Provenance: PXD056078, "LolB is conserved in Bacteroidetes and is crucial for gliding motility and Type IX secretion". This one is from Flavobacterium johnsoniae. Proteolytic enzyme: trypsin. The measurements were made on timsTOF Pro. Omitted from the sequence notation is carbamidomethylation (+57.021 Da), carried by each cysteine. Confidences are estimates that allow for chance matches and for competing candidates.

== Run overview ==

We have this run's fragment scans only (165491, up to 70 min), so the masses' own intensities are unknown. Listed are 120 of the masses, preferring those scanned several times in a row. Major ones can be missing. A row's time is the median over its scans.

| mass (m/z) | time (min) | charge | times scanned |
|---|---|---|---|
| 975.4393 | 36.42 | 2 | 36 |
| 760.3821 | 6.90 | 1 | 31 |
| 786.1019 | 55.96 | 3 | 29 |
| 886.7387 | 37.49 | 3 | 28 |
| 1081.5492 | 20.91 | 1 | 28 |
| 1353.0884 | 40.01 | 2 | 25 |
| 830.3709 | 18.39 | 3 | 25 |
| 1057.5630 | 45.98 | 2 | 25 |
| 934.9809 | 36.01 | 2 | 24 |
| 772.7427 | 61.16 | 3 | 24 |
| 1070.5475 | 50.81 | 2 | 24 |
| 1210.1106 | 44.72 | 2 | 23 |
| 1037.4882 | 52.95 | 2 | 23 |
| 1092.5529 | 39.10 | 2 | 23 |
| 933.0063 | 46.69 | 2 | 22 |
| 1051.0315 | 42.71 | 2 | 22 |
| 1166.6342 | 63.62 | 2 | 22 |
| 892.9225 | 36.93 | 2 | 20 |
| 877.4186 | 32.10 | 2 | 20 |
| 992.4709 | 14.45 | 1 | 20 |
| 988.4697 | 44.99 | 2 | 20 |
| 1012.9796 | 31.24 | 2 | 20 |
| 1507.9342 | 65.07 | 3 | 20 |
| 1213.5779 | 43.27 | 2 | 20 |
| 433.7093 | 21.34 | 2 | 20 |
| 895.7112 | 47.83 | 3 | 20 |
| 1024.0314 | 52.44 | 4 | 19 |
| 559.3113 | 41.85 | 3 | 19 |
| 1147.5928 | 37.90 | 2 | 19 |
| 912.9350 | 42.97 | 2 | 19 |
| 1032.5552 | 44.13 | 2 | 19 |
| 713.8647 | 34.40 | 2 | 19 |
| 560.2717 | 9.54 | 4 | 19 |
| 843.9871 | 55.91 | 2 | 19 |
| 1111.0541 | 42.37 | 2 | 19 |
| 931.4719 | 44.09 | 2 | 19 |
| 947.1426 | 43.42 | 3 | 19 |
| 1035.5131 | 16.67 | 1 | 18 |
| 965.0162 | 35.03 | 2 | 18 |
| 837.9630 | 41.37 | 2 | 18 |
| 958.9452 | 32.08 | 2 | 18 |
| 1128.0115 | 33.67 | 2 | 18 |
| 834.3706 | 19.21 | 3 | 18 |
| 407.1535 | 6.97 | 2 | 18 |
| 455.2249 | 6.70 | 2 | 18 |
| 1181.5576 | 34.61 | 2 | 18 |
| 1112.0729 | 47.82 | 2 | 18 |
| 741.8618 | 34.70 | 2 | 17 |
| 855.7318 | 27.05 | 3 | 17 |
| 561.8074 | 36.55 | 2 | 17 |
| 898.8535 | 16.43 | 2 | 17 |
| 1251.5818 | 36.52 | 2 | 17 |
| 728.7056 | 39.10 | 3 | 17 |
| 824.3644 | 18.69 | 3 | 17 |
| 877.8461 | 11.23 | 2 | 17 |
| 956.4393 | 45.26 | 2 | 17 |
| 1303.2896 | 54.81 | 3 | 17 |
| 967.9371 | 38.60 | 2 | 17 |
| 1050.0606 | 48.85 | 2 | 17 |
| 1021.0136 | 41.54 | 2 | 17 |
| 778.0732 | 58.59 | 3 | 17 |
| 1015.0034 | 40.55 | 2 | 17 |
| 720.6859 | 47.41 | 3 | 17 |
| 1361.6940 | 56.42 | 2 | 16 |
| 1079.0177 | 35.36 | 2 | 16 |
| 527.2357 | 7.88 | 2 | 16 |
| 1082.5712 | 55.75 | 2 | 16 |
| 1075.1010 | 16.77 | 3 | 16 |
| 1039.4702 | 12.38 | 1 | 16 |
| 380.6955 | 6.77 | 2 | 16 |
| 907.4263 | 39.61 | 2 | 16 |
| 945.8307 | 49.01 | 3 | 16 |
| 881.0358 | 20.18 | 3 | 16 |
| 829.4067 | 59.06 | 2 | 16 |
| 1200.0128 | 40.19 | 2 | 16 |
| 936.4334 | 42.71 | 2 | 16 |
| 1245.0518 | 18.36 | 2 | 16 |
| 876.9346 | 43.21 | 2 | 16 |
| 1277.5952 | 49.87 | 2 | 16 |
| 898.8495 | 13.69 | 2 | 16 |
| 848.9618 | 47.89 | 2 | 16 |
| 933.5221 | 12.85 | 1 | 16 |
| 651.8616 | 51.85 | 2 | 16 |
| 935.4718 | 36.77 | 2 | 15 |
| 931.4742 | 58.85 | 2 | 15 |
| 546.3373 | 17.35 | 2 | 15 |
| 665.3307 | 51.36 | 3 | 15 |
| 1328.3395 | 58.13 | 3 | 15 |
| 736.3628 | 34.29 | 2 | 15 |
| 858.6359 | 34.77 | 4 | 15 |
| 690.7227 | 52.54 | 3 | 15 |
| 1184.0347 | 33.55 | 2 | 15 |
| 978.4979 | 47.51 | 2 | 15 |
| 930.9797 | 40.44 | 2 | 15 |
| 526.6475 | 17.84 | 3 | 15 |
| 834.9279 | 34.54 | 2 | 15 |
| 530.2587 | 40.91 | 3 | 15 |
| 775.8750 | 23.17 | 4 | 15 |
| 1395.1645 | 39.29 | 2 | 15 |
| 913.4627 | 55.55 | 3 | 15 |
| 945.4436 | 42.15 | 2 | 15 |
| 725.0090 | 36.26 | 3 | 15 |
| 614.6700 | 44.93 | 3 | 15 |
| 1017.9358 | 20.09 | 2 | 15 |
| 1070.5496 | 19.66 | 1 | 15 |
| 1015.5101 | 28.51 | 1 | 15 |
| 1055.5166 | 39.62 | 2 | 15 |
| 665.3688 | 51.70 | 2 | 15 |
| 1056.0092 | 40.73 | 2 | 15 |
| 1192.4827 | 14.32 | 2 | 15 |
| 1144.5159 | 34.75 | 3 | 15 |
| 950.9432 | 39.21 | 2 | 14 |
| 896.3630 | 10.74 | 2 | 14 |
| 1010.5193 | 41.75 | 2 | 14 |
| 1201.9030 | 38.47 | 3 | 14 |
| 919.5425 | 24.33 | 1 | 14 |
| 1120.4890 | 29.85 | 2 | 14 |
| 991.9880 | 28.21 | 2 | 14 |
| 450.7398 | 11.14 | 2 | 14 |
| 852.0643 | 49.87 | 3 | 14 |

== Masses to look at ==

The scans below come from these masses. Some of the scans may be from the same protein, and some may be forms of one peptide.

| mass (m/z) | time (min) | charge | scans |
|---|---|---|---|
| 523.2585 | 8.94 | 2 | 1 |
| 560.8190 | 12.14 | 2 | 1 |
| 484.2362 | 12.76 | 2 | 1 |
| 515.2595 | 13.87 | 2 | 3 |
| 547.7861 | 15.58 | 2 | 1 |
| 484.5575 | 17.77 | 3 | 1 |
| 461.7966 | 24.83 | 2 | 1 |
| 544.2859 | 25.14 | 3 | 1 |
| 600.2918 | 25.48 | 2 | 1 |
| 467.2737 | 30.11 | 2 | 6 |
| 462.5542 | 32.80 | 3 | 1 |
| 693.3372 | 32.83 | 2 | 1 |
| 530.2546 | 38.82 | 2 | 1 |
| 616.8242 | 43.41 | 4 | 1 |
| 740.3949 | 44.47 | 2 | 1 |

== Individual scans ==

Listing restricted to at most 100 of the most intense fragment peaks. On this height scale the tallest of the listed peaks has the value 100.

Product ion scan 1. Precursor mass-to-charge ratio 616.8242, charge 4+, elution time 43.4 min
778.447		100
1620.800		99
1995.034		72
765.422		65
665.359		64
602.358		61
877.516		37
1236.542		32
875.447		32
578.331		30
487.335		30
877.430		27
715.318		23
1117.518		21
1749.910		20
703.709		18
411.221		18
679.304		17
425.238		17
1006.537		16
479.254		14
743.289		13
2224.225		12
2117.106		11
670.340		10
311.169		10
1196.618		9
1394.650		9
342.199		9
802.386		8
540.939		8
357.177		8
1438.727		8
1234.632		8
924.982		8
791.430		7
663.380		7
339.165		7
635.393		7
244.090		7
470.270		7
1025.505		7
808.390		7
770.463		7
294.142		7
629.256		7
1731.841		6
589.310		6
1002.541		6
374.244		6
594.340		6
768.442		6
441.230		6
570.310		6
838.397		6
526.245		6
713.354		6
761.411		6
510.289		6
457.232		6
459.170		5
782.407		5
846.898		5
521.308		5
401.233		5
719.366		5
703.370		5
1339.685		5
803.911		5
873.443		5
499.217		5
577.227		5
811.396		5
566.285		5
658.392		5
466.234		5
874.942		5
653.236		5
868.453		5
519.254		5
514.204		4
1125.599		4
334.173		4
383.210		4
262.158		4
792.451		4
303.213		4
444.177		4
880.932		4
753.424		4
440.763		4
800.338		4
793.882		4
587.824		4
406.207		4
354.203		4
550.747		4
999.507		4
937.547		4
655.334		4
Ions assigned: 303.21 -> y2, 487.34 -> y4, 602.36 -> y5, 765.42 -> y6, 383.21 -> y6(2+), 1620.80 -> y14, 540.94 -> y14(3+), 874.94 -> y15(2+), 1995.03 -> y17, 703.37 -> y18(3+), 244.09 -> b2, 357.18 -> b3, 470.27 -> b4, 793.88 -> b14(2+), 802.39 -> y14-NH3(2+), 1731.84 -> y15-NH3, 339.17 -> b3-H2O, 374.24 -> int LLF, 499.22 -> int PNATD
Best hit: ENLLFVKPNATDEDLYDALKR
ID confidence: 99%
Protein: ATP-binding cassette, subfamily B (SAMN05444388_11398, A0A1M5UCF9)

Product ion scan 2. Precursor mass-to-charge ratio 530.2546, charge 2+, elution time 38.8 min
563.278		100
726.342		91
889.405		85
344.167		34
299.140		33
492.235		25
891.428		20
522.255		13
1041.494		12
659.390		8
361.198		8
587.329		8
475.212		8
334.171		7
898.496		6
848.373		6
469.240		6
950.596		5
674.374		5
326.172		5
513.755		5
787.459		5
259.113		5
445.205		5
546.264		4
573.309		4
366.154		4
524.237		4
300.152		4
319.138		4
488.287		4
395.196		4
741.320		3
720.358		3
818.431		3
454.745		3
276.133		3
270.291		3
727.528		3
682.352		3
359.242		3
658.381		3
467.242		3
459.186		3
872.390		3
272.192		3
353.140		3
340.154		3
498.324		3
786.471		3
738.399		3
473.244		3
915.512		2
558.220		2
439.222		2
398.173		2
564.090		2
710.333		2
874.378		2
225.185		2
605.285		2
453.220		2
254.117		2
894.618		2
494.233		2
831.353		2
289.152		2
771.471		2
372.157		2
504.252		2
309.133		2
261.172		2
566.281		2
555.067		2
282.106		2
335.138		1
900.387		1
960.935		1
Ions assigned: 361.20 -> y2, 492.24 -> y3, 563.28 -> y4, 726.34 -> y5, 889.41 -> y6, 445.21 -> y6(2+), 334.17 -> b3, 344.17 -> y2-NH3, 475.21 -> y3-NH3, 872.39 -> y6-NH3, 398.17 -> int YYA
Best hit: GLYYAMWR
ID confidence: 99%
Protein: ATP-binding cassette, subfamily B (SAMN05444388_11398, A0A1M5UCF9)

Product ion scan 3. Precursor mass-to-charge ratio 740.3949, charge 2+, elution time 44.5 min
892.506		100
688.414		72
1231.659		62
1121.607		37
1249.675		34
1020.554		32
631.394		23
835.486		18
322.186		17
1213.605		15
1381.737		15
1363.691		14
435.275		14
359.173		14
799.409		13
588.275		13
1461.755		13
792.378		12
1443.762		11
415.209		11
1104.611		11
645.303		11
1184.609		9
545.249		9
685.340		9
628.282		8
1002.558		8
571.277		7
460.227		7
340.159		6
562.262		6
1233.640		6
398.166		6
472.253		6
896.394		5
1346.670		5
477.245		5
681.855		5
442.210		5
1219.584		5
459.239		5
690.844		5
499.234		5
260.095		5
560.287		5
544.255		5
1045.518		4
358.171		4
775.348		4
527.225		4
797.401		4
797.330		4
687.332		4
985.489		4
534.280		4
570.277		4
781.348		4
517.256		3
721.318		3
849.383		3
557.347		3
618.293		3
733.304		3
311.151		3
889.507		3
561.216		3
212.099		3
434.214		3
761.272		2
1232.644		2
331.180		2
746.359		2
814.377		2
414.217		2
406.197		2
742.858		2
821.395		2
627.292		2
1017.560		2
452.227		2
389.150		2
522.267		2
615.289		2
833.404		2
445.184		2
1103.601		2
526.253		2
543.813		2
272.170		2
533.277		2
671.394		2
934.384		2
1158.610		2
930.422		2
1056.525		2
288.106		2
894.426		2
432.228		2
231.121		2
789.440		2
Ions assigned: 322.19 -> y2, 435.28 -> y3, 631.39 -> y5, 688.41 -> y6, 835.49 -> y7, 892.51 -> y8, 1020.55 -> y9, 1121.61 -> y10, 1249.68 -> y11, 359.17 -> b3, 460.23 -> b4, 588.28 -> b5, 645.30 -> b6, 792.38 -> b7, 849.38 -> b8, 1045.52 -> b10, 1158.61 -> b11, 671.39 -> y6-NH3, 1103.60 -> y10-H2O, 1231.66 -> y11-H2O, 1232.64 -> y11-NH3, 1363.69 -> y12-NH3, 681.86 -> y12-H2O(2+), 442.21 -> b4-H2O, 570.28 -> b5-H2O, 627.29 -> b6-H2O, 628.28 -> b6-NH3, 775.35 -> b7-NH3, 331.18 -> a3, 432.23 -> a4, 560.29 -> a5, 821.40 -> a8, 358.17 -> int QTQ
Best hit: VMQTQGFGPVLFR
ID confidence: 99%
Protein: Thioesterase (BKM63_14085, A0A1J7CPR0)

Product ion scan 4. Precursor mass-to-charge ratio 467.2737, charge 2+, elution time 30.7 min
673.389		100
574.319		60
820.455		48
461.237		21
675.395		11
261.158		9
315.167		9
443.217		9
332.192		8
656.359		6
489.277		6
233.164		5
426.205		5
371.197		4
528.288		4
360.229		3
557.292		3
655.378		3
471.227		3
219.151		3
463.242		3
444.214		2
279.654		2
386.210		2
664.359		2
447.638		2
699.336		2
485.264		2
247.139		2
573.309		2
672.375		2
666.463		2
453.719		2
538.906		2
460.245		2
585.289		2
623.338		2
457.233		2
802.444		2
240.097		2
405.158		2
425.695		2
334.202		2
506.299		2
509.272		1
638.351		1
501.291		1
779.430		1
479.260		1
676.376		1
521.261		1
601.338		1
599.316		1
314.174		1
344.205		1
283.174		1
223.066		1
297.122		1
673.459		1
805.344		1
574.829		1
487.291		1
Ions assigned: 332.19 -> y3, 461.24 -> y4, 574.32 -> y5, 673.39 -> y6, 820.46 -> y7, 261.16 -> b2, 360.23 -> b3, 315.17 -> y3-NH3, 443.22 -> y4-H2O, 444.21 -> y4-NH3, 557.29 -> y5-NH3, 655.38 -> y6-H2O, 656.36 -> y6-NH3, 802.44 -> y7-H2O, 233.16 -> a2
Best hit: IFVLEQGK
ID confidence: 99%
Protein: ATP-binding cassette, subfamily B (SAMN05444388_11398, A0A1M5UCF9)

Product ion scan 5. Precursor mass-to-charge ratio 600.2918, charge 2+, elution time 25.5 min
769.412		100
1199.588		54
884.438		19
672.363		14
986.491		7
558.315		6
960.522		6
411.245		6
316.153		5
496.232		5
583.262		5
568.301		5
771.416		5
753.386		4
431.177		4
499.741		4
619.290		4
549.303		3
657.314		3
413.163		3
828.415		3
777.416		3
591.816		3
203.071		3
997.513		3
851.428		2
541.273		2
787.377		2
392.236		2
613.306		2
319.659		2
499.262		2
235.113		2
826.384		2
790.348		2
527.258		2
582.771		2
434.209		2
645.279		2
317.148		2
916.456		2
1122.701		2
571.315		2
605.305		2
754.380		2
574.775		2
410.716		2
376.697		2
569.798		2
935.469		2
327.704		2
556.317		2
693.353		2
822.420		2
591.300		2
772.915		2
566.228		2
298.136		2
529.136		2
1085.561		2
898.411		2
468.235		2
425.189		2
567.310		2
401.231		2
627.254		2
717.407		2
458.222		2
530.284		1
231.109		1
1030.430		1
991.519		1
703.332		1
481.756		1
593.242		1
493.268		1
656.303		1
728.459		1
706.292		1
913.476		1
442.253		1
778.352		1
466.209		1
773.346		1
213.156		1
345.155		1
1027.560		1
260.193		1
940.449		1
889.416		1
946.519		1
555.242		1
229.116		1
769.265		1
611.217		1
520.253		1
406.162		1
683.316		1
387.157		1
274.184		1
Ions assigned: 274.18 -> y2, 411.25 -> y3, 558.32 -> y4, 672.36 -> y5, 769.41 -> y6, 884.44 -> y7, 997.51 -> y8, 499.26 -> y8(2+), 316.15 -> b3, 431.18 -> b4, 376.70 -> y6-NH3(2+), 434.21 -> y7-NH3(2+), 298.14 -> b3-H2O, 413.16 -> b4-H2O, 591.30 -> precursor-H2O(2+), 1199.59 -> precursor, 229.12 -> int DL, 496.23 -> int PNFH
Best hit: SDLDPNFHVR
ID confidence: 99%
Protein: Thioesterase (BKM63_14085, A0A1J7CPR0)

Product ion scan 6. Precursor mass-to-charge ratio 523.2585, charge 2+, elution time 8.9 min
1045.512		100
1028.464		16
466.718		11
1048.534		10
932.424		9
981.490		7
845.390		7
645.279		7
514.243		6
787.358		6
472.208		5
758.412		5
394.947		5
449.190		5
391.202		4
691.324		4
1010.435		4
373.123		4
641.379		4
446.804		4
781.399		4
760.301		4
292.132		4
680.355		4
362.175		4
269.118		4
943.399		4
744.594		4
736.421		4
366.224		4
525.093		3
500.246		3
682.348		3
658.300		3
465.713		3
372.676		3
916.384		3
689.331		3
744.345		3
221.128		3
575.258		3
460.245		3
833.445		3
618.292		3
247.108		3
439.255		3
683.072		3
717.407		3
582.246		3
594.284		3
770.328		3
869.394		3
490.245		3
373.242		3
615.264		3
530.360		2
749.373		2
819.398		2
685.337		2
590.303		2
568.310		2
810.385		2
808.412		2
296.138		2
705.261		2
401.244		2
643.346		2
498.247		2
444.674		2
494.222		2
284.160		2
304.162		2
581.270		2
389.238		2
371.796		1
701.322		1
Ions assigned: 498.25 -> y4, 645.28 -> y5, 744.35 -> y6, 372.68 -> y6(2+), 845.39 -> y7, 932.42 -> y8, 466.72 -> y8(2+), 401.24 -> b4, 685.34 -> b6, 781.40 -> y7-CH4SO, 284.16 -> b3-H2O, 514.24 -> precursor-H2O(2+), 1045.51 -> precursor
Best hit: LSTVM(+15.99)HADR
ID confidence: 90%
Protein: ATP-binding cassette, subfamily B (SAMN05444388_11398, A0A1M5UCF9)

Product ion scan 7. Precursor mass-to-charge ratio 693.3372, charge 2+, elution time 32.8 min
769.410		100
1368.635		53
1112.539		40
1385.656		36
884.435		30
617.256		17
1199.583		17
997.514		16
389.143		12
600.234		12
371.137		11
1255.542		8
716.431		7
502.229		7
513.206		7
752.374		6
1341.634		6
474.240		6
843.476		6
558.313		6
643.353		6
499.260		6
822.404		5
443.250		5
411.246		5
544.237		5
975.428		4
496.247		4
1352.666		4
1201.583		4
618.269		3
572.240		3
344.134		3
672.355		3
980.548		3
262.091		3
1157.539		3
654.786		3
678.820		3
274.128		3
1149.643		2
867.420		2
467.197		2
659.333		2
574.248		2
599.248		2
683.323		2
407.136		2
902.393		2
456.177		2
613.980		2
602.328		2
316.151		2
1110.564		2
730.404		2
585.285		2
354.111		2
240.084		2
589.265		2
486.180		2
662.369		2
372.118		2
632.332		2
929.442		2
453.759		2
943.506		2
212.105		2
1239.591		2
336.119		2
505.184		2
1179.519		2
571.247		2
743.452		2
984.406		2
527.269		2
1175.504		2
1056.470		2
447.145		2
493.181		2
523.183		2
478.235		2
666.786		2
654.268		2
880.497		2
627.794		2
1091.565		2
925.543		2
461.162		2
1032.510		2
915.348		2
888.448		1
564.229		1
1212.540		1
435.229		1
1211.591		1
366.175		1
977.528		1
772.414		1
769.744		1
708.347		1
Against scan 5, this peptide measures about 186.09 Da heavier. The peaks in common include that scan's y3, y4, y5, y6, y7, y8 and y8(2+). Moved by the same mass: that scan's b4 to 617.26 (b5 here).
Ions assigned: 411.25 -> y3, 558.31 -> y4, 672.36 -> y5, 769.41 -> y6, 884.44 -> y7, 997.51 -> y8, 499.26 -> y8(2+), 1112.54 -> y9, 1199.58 -> y10, 389.14 -> b3, 502.23 -> b4, 617.26 -> b5, 975.43 -> b8, 752.37 -> y6-NH3, 867.42 -> y7-NH3, 371.14 -> b3-H2O, 599.25 -> b5-H2O, 1385.66 -> precursor, 316.15 -> int SDL
Best hit: WSDLDPNFHVR
ID confidence: 99%
Protein: Thioesterase (BKM63_14085, A0A1J7CPR0)

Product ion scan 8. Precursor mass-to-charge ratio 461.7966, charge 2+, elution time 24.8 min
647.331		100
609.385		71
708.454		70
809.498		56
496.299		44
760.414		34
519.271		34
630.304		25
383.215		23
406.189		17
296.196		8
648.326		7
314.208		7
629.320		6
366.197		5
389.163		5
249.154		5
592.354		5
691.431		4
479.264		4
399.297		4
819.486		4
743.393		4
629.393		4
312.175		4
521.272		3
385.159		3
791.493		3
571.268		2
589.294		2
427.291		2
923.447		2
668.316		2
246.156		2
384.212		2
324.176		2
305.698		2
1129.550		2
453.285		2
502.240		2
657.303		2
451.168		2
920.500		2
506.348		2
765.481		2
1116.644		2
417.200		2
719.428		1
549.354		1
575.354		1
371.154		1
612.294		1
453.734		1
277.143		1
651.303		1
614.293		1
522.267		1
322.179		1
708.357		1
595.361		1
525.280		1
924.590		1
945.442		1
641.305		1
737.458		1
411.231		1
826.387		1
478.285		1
Ions assigned: 312.18 -> y2, 383.22 -> y3, 496.30 -> y4, 609.39 -> y5, 708.45 -> y6, 809.50 -> y7, 314.21 -> b3, 427.29 -> b4, 478.29 -> y4-H2O, 592.35 -> y5-NH3, 691.43 -> y6-NH3, 791.49 -> y7-H2O, 296.20 -> b3-H2O, 399.30 -> a4, 453.29 -> precursor-NH3(2+)
Best hit: ITVLIAHR
ID confidence: 99%
Protein: ATP-binding cassette, subfamily B (SAMN05444388_11398, A0A1M5UCF9)
Likely also present: YLQLCAR, 2+, precursor 462.24. Ions: 246.16 -> y2, 406.19 -> y3, 519.27 -> y4, 647.33 -> y5, 760.41 -> y6

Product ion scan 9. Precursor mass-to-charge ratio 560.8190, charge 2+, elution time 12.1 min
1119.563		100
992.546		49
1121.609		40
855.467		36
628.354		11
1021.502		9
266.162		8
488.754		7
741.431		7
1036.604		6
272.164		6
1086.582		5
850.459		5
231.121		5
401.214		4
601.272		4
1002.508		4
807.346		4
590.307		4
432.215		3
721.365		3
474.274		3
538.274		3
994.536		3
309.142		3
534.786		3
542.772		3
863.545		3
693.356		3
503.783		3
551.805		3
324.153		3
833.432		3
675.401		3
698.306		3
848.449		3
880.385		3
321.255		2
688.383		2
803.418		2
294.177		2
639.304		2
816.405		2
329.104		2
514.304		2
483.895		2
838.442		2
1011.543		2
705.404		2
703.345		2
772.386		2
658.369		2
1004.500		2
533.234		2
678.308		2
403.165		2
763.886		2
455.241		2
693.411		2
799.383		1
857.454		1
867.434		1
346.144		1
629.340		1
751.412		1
Ions assigned: 401.21 -> y3, 514.30 -> y4, 628.35 -> y5, 741.43 -> y6, 855.47 -> y7, 992.55 -> y8, 266.16 -> b2, 838.44 -> y7-NH3, 590.31 -> b5-NH3, 551.81 -> precursor-H2O(2+)
Best hit: KHNLNIEPR
ID confidence: 98%
Protein: 2Fe-2S ferredoxin (BKM63_20310, A0A1J7BNM4)

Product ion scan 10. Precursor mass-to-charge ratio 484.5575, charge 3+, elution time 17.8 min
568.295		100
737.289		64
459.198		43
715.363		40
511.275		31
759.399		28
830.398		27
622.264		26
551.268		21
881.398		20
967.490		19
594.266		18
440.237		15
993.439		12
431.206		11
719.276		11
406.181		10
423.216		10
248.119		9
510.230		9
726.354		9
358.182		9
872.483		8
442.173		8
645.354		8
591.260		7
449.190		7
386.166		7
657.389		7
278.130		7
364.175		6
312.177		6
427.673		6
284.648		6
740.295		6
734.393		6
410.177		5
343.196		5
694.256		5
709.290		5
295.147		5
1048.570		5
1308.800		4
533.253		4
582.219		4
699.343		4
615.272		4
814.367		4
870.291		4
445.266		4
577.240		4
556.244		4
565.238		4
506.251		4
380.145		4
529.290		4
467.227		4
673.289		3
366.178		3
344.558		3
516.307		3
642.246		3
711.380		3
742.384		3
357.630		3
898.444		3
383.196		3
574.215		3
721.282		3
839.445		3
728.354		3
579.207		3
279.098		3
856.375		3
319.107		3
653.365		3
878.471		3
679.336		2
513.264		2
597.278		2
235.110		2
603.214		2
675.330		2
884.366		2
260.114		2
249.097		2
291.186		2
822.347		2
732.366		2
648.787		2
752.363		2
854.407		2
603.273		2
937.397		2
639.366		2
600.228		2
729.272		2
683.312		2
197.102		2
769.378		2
Ions assigned: 312.18 -> y2, 440.24 -> y3, 511.28 -> y4, 568.30 -> y5, 284.65 -> y5(2+), 715.36 -> y6, 358.18 -> y6(2+), 830.40 -> y7, 993.44 -> y8, 459.20 -> b4, 622.26 -> b5, 737.29 -> b6, 884.37 -> b7, 295.15 -> y2-NH3, 423.22 -> y3-NH3, 551.27 -> y5-NH3, 648.79 -> y11-H2O(2+), 278.13 -> b3-H2O, 719.28 -> b6-H2O, 197.10 -> a2, 431.21 -> a4, 594.27 -> a5, 709.29 -> a6, 235.11 -> int AY, 279.10 -> int YD
Best hit: HSAYYDFGAQHR
ID confidence: 99%
Protein: Thioesterase (BKM63_14085, A0A1J7CPR0)

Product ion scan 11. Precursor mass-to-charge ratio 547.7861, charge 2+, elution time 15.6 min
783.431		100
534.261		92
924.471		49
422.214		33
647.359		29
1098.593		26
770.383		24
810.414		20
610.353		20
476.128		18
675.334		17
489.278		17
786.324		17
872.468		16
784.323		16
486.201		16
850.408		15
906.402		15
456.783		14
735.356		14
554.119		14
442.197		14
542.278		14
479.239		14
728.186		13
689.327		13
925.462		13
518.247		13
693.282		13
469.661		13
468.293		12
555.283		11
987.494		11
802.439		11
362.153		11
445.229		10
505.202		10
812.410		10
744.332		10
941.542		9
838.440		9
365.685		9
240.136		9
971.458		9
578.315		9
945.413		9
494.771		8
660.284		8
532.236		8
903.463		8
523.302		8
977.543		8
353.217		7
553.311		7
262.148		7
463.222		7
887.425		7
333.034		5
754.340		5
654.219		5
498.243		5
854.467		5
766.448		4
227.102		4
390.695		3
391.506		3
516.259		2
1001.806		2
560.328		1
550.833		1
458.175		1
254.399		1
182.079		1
Ions assigned: no assignments
Best hit: unassigned

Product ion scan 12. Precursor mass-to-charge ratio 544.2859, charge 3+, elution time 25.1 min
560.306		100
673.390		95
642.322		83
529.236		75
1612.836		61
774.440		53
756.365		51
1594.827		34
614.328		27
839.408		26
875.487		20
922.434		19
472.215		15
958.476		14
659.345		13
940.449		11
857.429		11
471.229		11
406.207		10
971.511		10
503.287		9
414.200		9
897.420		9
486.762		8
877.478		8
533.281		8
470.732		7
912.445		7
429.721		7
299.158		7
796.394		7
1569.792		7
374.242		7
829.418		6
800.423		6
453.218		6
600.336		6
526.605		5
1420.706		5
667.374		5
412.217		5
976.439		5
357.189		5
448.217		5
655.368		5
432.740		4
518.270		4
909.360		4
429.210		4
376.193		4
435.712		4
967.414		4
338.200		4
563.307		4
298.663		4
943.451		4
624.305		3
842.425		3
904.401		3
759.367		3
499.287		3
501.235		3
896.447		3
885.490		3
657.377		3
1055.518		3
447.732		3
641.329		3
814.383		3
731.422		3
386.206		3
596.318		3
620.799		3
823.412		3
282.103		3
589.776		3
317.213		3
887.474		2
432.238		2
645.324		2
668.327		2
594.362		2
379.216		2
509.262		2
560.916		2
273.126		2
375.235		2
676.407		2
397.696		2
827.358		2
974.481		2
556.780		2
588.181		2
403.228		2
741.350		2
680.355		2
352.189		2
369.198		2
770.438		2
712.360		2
Ions assigned: 374.24 -> y4, 503.29 -> y5, 560.31 -> y6, 673.39 -> y7, 774.44 -> y8, 875.49 -> y9, 357.19 -> b3, 472.22 -> b4, 529.24 -> b5, 642.32 -> b6, 756.37 -> b7, 429.21 -> b8(2+), 971.51 -> y10-H2O, 486.76 -> y10-NH3(2+), 624.31 -> b6-H2O, 839.41 -> b8-H2O, 940.45 -> b9-H2O, 470.73 -> b9-H2O(2+), 620.80 -> b12-NH3(2+), 614.33 -> a6, 386.21 -> int GLNT
Best hit: RAEDGLNTTIGEGGIK
ID confidence: 99%
Protein: ATP-binding cassette, subfamily B (SAMN05444388_11398, A0A1M5UCF9)

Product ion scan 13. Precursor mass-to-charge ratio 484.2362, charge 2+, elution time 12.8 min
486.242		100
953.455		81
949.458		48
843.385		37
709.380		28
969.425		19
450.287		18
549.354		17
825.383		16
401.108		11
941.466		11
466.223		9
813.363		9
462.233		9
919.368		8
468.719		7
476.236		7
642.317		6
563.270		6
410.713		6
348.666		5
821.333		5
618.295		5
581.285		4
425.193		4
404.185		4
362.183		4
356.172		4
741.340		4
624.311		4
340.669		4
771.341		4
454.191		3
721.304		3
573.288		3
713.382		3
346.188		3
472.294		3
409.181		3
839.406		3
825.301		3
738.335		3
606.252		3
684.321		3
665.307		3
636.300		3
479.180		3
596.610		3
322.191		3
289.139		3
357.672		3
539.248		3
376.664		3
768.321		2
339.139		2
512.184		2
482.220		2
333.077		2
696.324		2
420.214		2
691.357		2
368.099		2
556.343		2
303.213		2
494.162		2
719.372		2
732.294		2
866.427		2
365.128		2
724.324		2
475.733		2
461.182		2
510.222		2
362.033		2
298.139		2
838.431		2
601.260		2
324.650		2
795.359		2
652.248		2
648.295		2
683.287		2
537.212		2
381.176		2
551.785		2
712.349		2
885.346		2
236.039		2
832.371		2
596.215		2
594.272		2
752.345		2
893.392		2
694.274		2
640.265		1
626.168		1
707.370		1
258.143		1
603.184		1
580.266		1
Ions assigned: 303.21 -> y2, 450.29 -> y3, 549.35 -> y4, 709.38 -> y5, 838.43 -> y6, 410.71 -> y6-H2O(2+), 401.11 -> b3-H2O, 475.73 -> precursor-NH3(2+)
Best hit: EECVFRK
ID confidence: 90%
Protein: Thioesterase (BKM63_14085, A0A1J7CPR0)

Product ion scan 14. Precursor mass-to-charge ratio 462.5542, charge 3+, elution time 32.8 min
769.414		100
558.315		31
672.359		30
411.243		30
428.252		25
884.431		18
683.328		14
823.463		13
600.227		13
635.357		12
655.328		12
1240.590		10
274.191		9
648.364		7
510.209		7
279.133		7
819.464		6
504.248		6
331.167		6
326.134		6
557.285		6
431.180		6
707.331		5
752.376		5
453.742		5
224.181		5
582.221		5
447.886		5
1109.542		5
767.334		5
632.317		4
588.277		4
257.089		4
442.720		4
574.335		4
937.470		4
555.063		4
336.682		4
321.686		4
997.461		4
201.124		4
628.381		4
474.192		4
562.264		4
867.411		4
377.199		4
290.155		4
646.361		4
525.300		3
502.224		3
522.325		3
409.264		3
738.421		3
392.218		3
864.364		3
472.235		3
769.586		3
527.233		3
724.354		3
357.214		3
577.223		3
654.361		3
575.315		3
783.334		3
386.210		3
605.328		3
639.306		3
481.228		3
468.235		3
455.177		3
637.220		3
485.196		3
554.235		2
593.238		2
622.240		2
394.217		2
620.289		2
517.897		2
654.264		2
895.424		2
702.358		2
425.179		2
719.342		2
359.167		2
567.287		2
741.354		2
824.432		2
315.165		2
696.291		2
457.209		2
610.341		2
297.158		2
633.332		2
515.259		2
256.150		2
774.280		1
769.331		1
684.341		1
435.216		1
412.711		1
Same neutral mass as scan 7, at another charge and at about the same time. The peaks in common include that scan's b4, y3, y4, y5, y6 and y7.
Ions assigned: 274.19 -> y2, 411.24 -> y3, 558.32 -> y4, 672.36 -> y5, 336.68 -> y5(2+), 769.41 -> y6, 884.43 -> y7, 442.72 -> y7(2+), 502.22 -> b4, 394.22 -> y3-NH3, 655.33 -> y5-NH3, 752.38 -> y6-NH3, 867.41 -> y7-NH3, 696.29 -> b6-H2O, 431.18 -> int SDLD
Best hit: WSDLDPNFHVR
ID confidence: 90%
Protein: Thioesterase (BKM63_14085, A0A1J7CPR0)

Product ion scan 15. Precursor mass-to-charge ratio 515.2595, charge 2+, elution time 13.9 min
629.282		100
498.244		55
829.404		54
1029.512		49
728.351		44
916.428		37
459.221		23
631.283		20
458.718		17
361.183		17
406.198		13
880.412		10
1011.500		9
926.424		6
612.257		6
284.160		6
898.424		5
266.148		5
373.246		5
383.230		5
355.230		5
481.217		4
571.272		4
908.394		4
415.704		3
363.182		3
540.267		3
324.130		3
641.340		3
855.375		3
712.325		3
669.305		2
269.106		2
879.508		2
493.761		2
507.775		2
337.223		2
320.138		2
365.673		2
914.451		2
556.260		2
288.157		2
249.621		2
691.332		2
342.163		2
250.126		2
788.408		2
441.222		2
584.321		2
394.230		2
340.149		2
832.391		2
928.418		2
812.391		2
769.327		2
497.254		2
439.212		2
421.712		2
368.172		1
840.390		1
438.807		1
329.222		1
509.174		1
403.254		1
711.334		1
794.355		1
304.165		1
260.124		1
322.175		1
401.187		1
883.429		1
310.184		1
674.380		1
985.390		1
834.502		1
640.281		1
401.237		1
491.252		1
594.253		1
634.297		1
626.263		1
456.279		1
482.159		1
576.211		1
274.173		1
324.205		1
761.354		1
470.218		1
Relative to scan 6, this peptide measures about 16.00 Da lighter. Shared peaks include that scan's b4 and y4. Shifted by that mass, divided by the ion's charge: scan 6's y5 to 629.28, y6 to 728.35, y7 to 829.40, y8 to 916.43, y8(2+) to 458.72.
Ions assigned: 361.18 -> y3, 498.24 -> y4, 249.62 -> y4(2+), 629.28 -> y5, 728.35 -> y6, 829.40 -> y7, 916.43 -> y8, 458.72 -> y8(2+), 401.24 -> b4, 481.22 -> y4-NH3, 612.26 -> y5-NH3, 711.33 -> y6-NH3, 406.20 -> y7-H2O(2+), 898.42 -> y8-H2O, 284.16 -> b3-H2O, 383.23 -> b4-H2O, 274.17 -> a3, 373.25 -> a4, 1029.51 -> precursor, 269.11 -> int MH, 288.16 -> int STV, 324.13 -> int HAD, 368.17 -> int VMH, 439.21 -> int VMHA
Best hit: LSTVMHADR
ID confidence: 99%
Protein: ATP-binding cassette, subfamily B (SAMN05444388_11398, A0A1M5UCF9)

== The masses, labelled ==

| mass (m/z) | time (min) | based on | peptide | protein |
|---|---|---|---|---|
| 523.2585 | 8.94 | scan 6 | LSTVM(+15.99)HADR | ATP-binding cassette, subfamily B (A0A1M5UCF9) |
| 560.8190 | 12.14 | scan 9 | KHNLNIEPR | 2Fe-2S ferredoxin (A0A1J7BNM4) |
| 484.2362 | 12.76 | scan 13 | EECVFRK | Thioesterase (A0A1J7CPR0) |
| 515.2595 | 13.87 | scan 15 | LSTVMHADR | ATP-binding cassette, subfamily B (A0A1M5UCF9) |
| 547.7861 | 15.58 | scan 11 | unassigned | - |
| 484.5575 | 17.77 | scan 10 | HSAYYDFGAQHR | Thioesterase (A0A1J7CPR0) |
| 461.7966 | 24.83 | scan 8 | ITVLIAHR | ATP-binding cassette, subfamily B (A0A1M5UCF9) |
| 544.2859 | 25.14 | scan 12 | RAEDGLNTTIGEGGIK | ATP-binding cassette, subfamily B (A0A1M5UCF9) |
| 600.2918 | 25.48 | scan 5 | SDLDPNFHVR | Thioesterase (A0A1J7CPR0) |
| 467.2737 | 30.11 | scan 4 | IFVLEQGK | ATP-binding cassette, subfamily B (A0A1M5UCF9) |
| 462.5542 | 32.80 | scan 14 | WSDLDPNFHVR | Thioesterase (A0A1J7CPR0) |
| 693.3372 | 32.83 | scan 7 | WSDLDPNFHVR | Thioesterase (A0A1J7CPR0) |
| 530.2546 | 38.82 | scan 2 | GLYYAMWR | ATP-binding cassette, subfamily B (A0A1M5UCF9) |
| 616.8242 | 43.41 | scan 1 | ENLLFVKPNATDEDLYDALKR | ATP-binding cassette, subfamily B (A0A1M5UCF9) |
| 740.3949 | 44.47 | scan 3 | VMQTQGFGPVLFR | Thioesterase (A0A1J7CPR0) |

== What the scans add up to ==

- Scans 1, 2, 4, 6, 8, 12 and 15: 6 peptides of ATP-binding cassette, subfamily B (SAMN05444388_11398, A0A1M5UCF9). These scans cover residues 432-452, 461-476, 528-552 and 567-574 of its 581 residues.
- Scans 3, 5, 7, 10, 13 and 14: 5 peptides of Thioesterase (BKM63_14085, A0A1J7CPR0). These scans cover residues 12-34 and 47-66 of its 145 residues.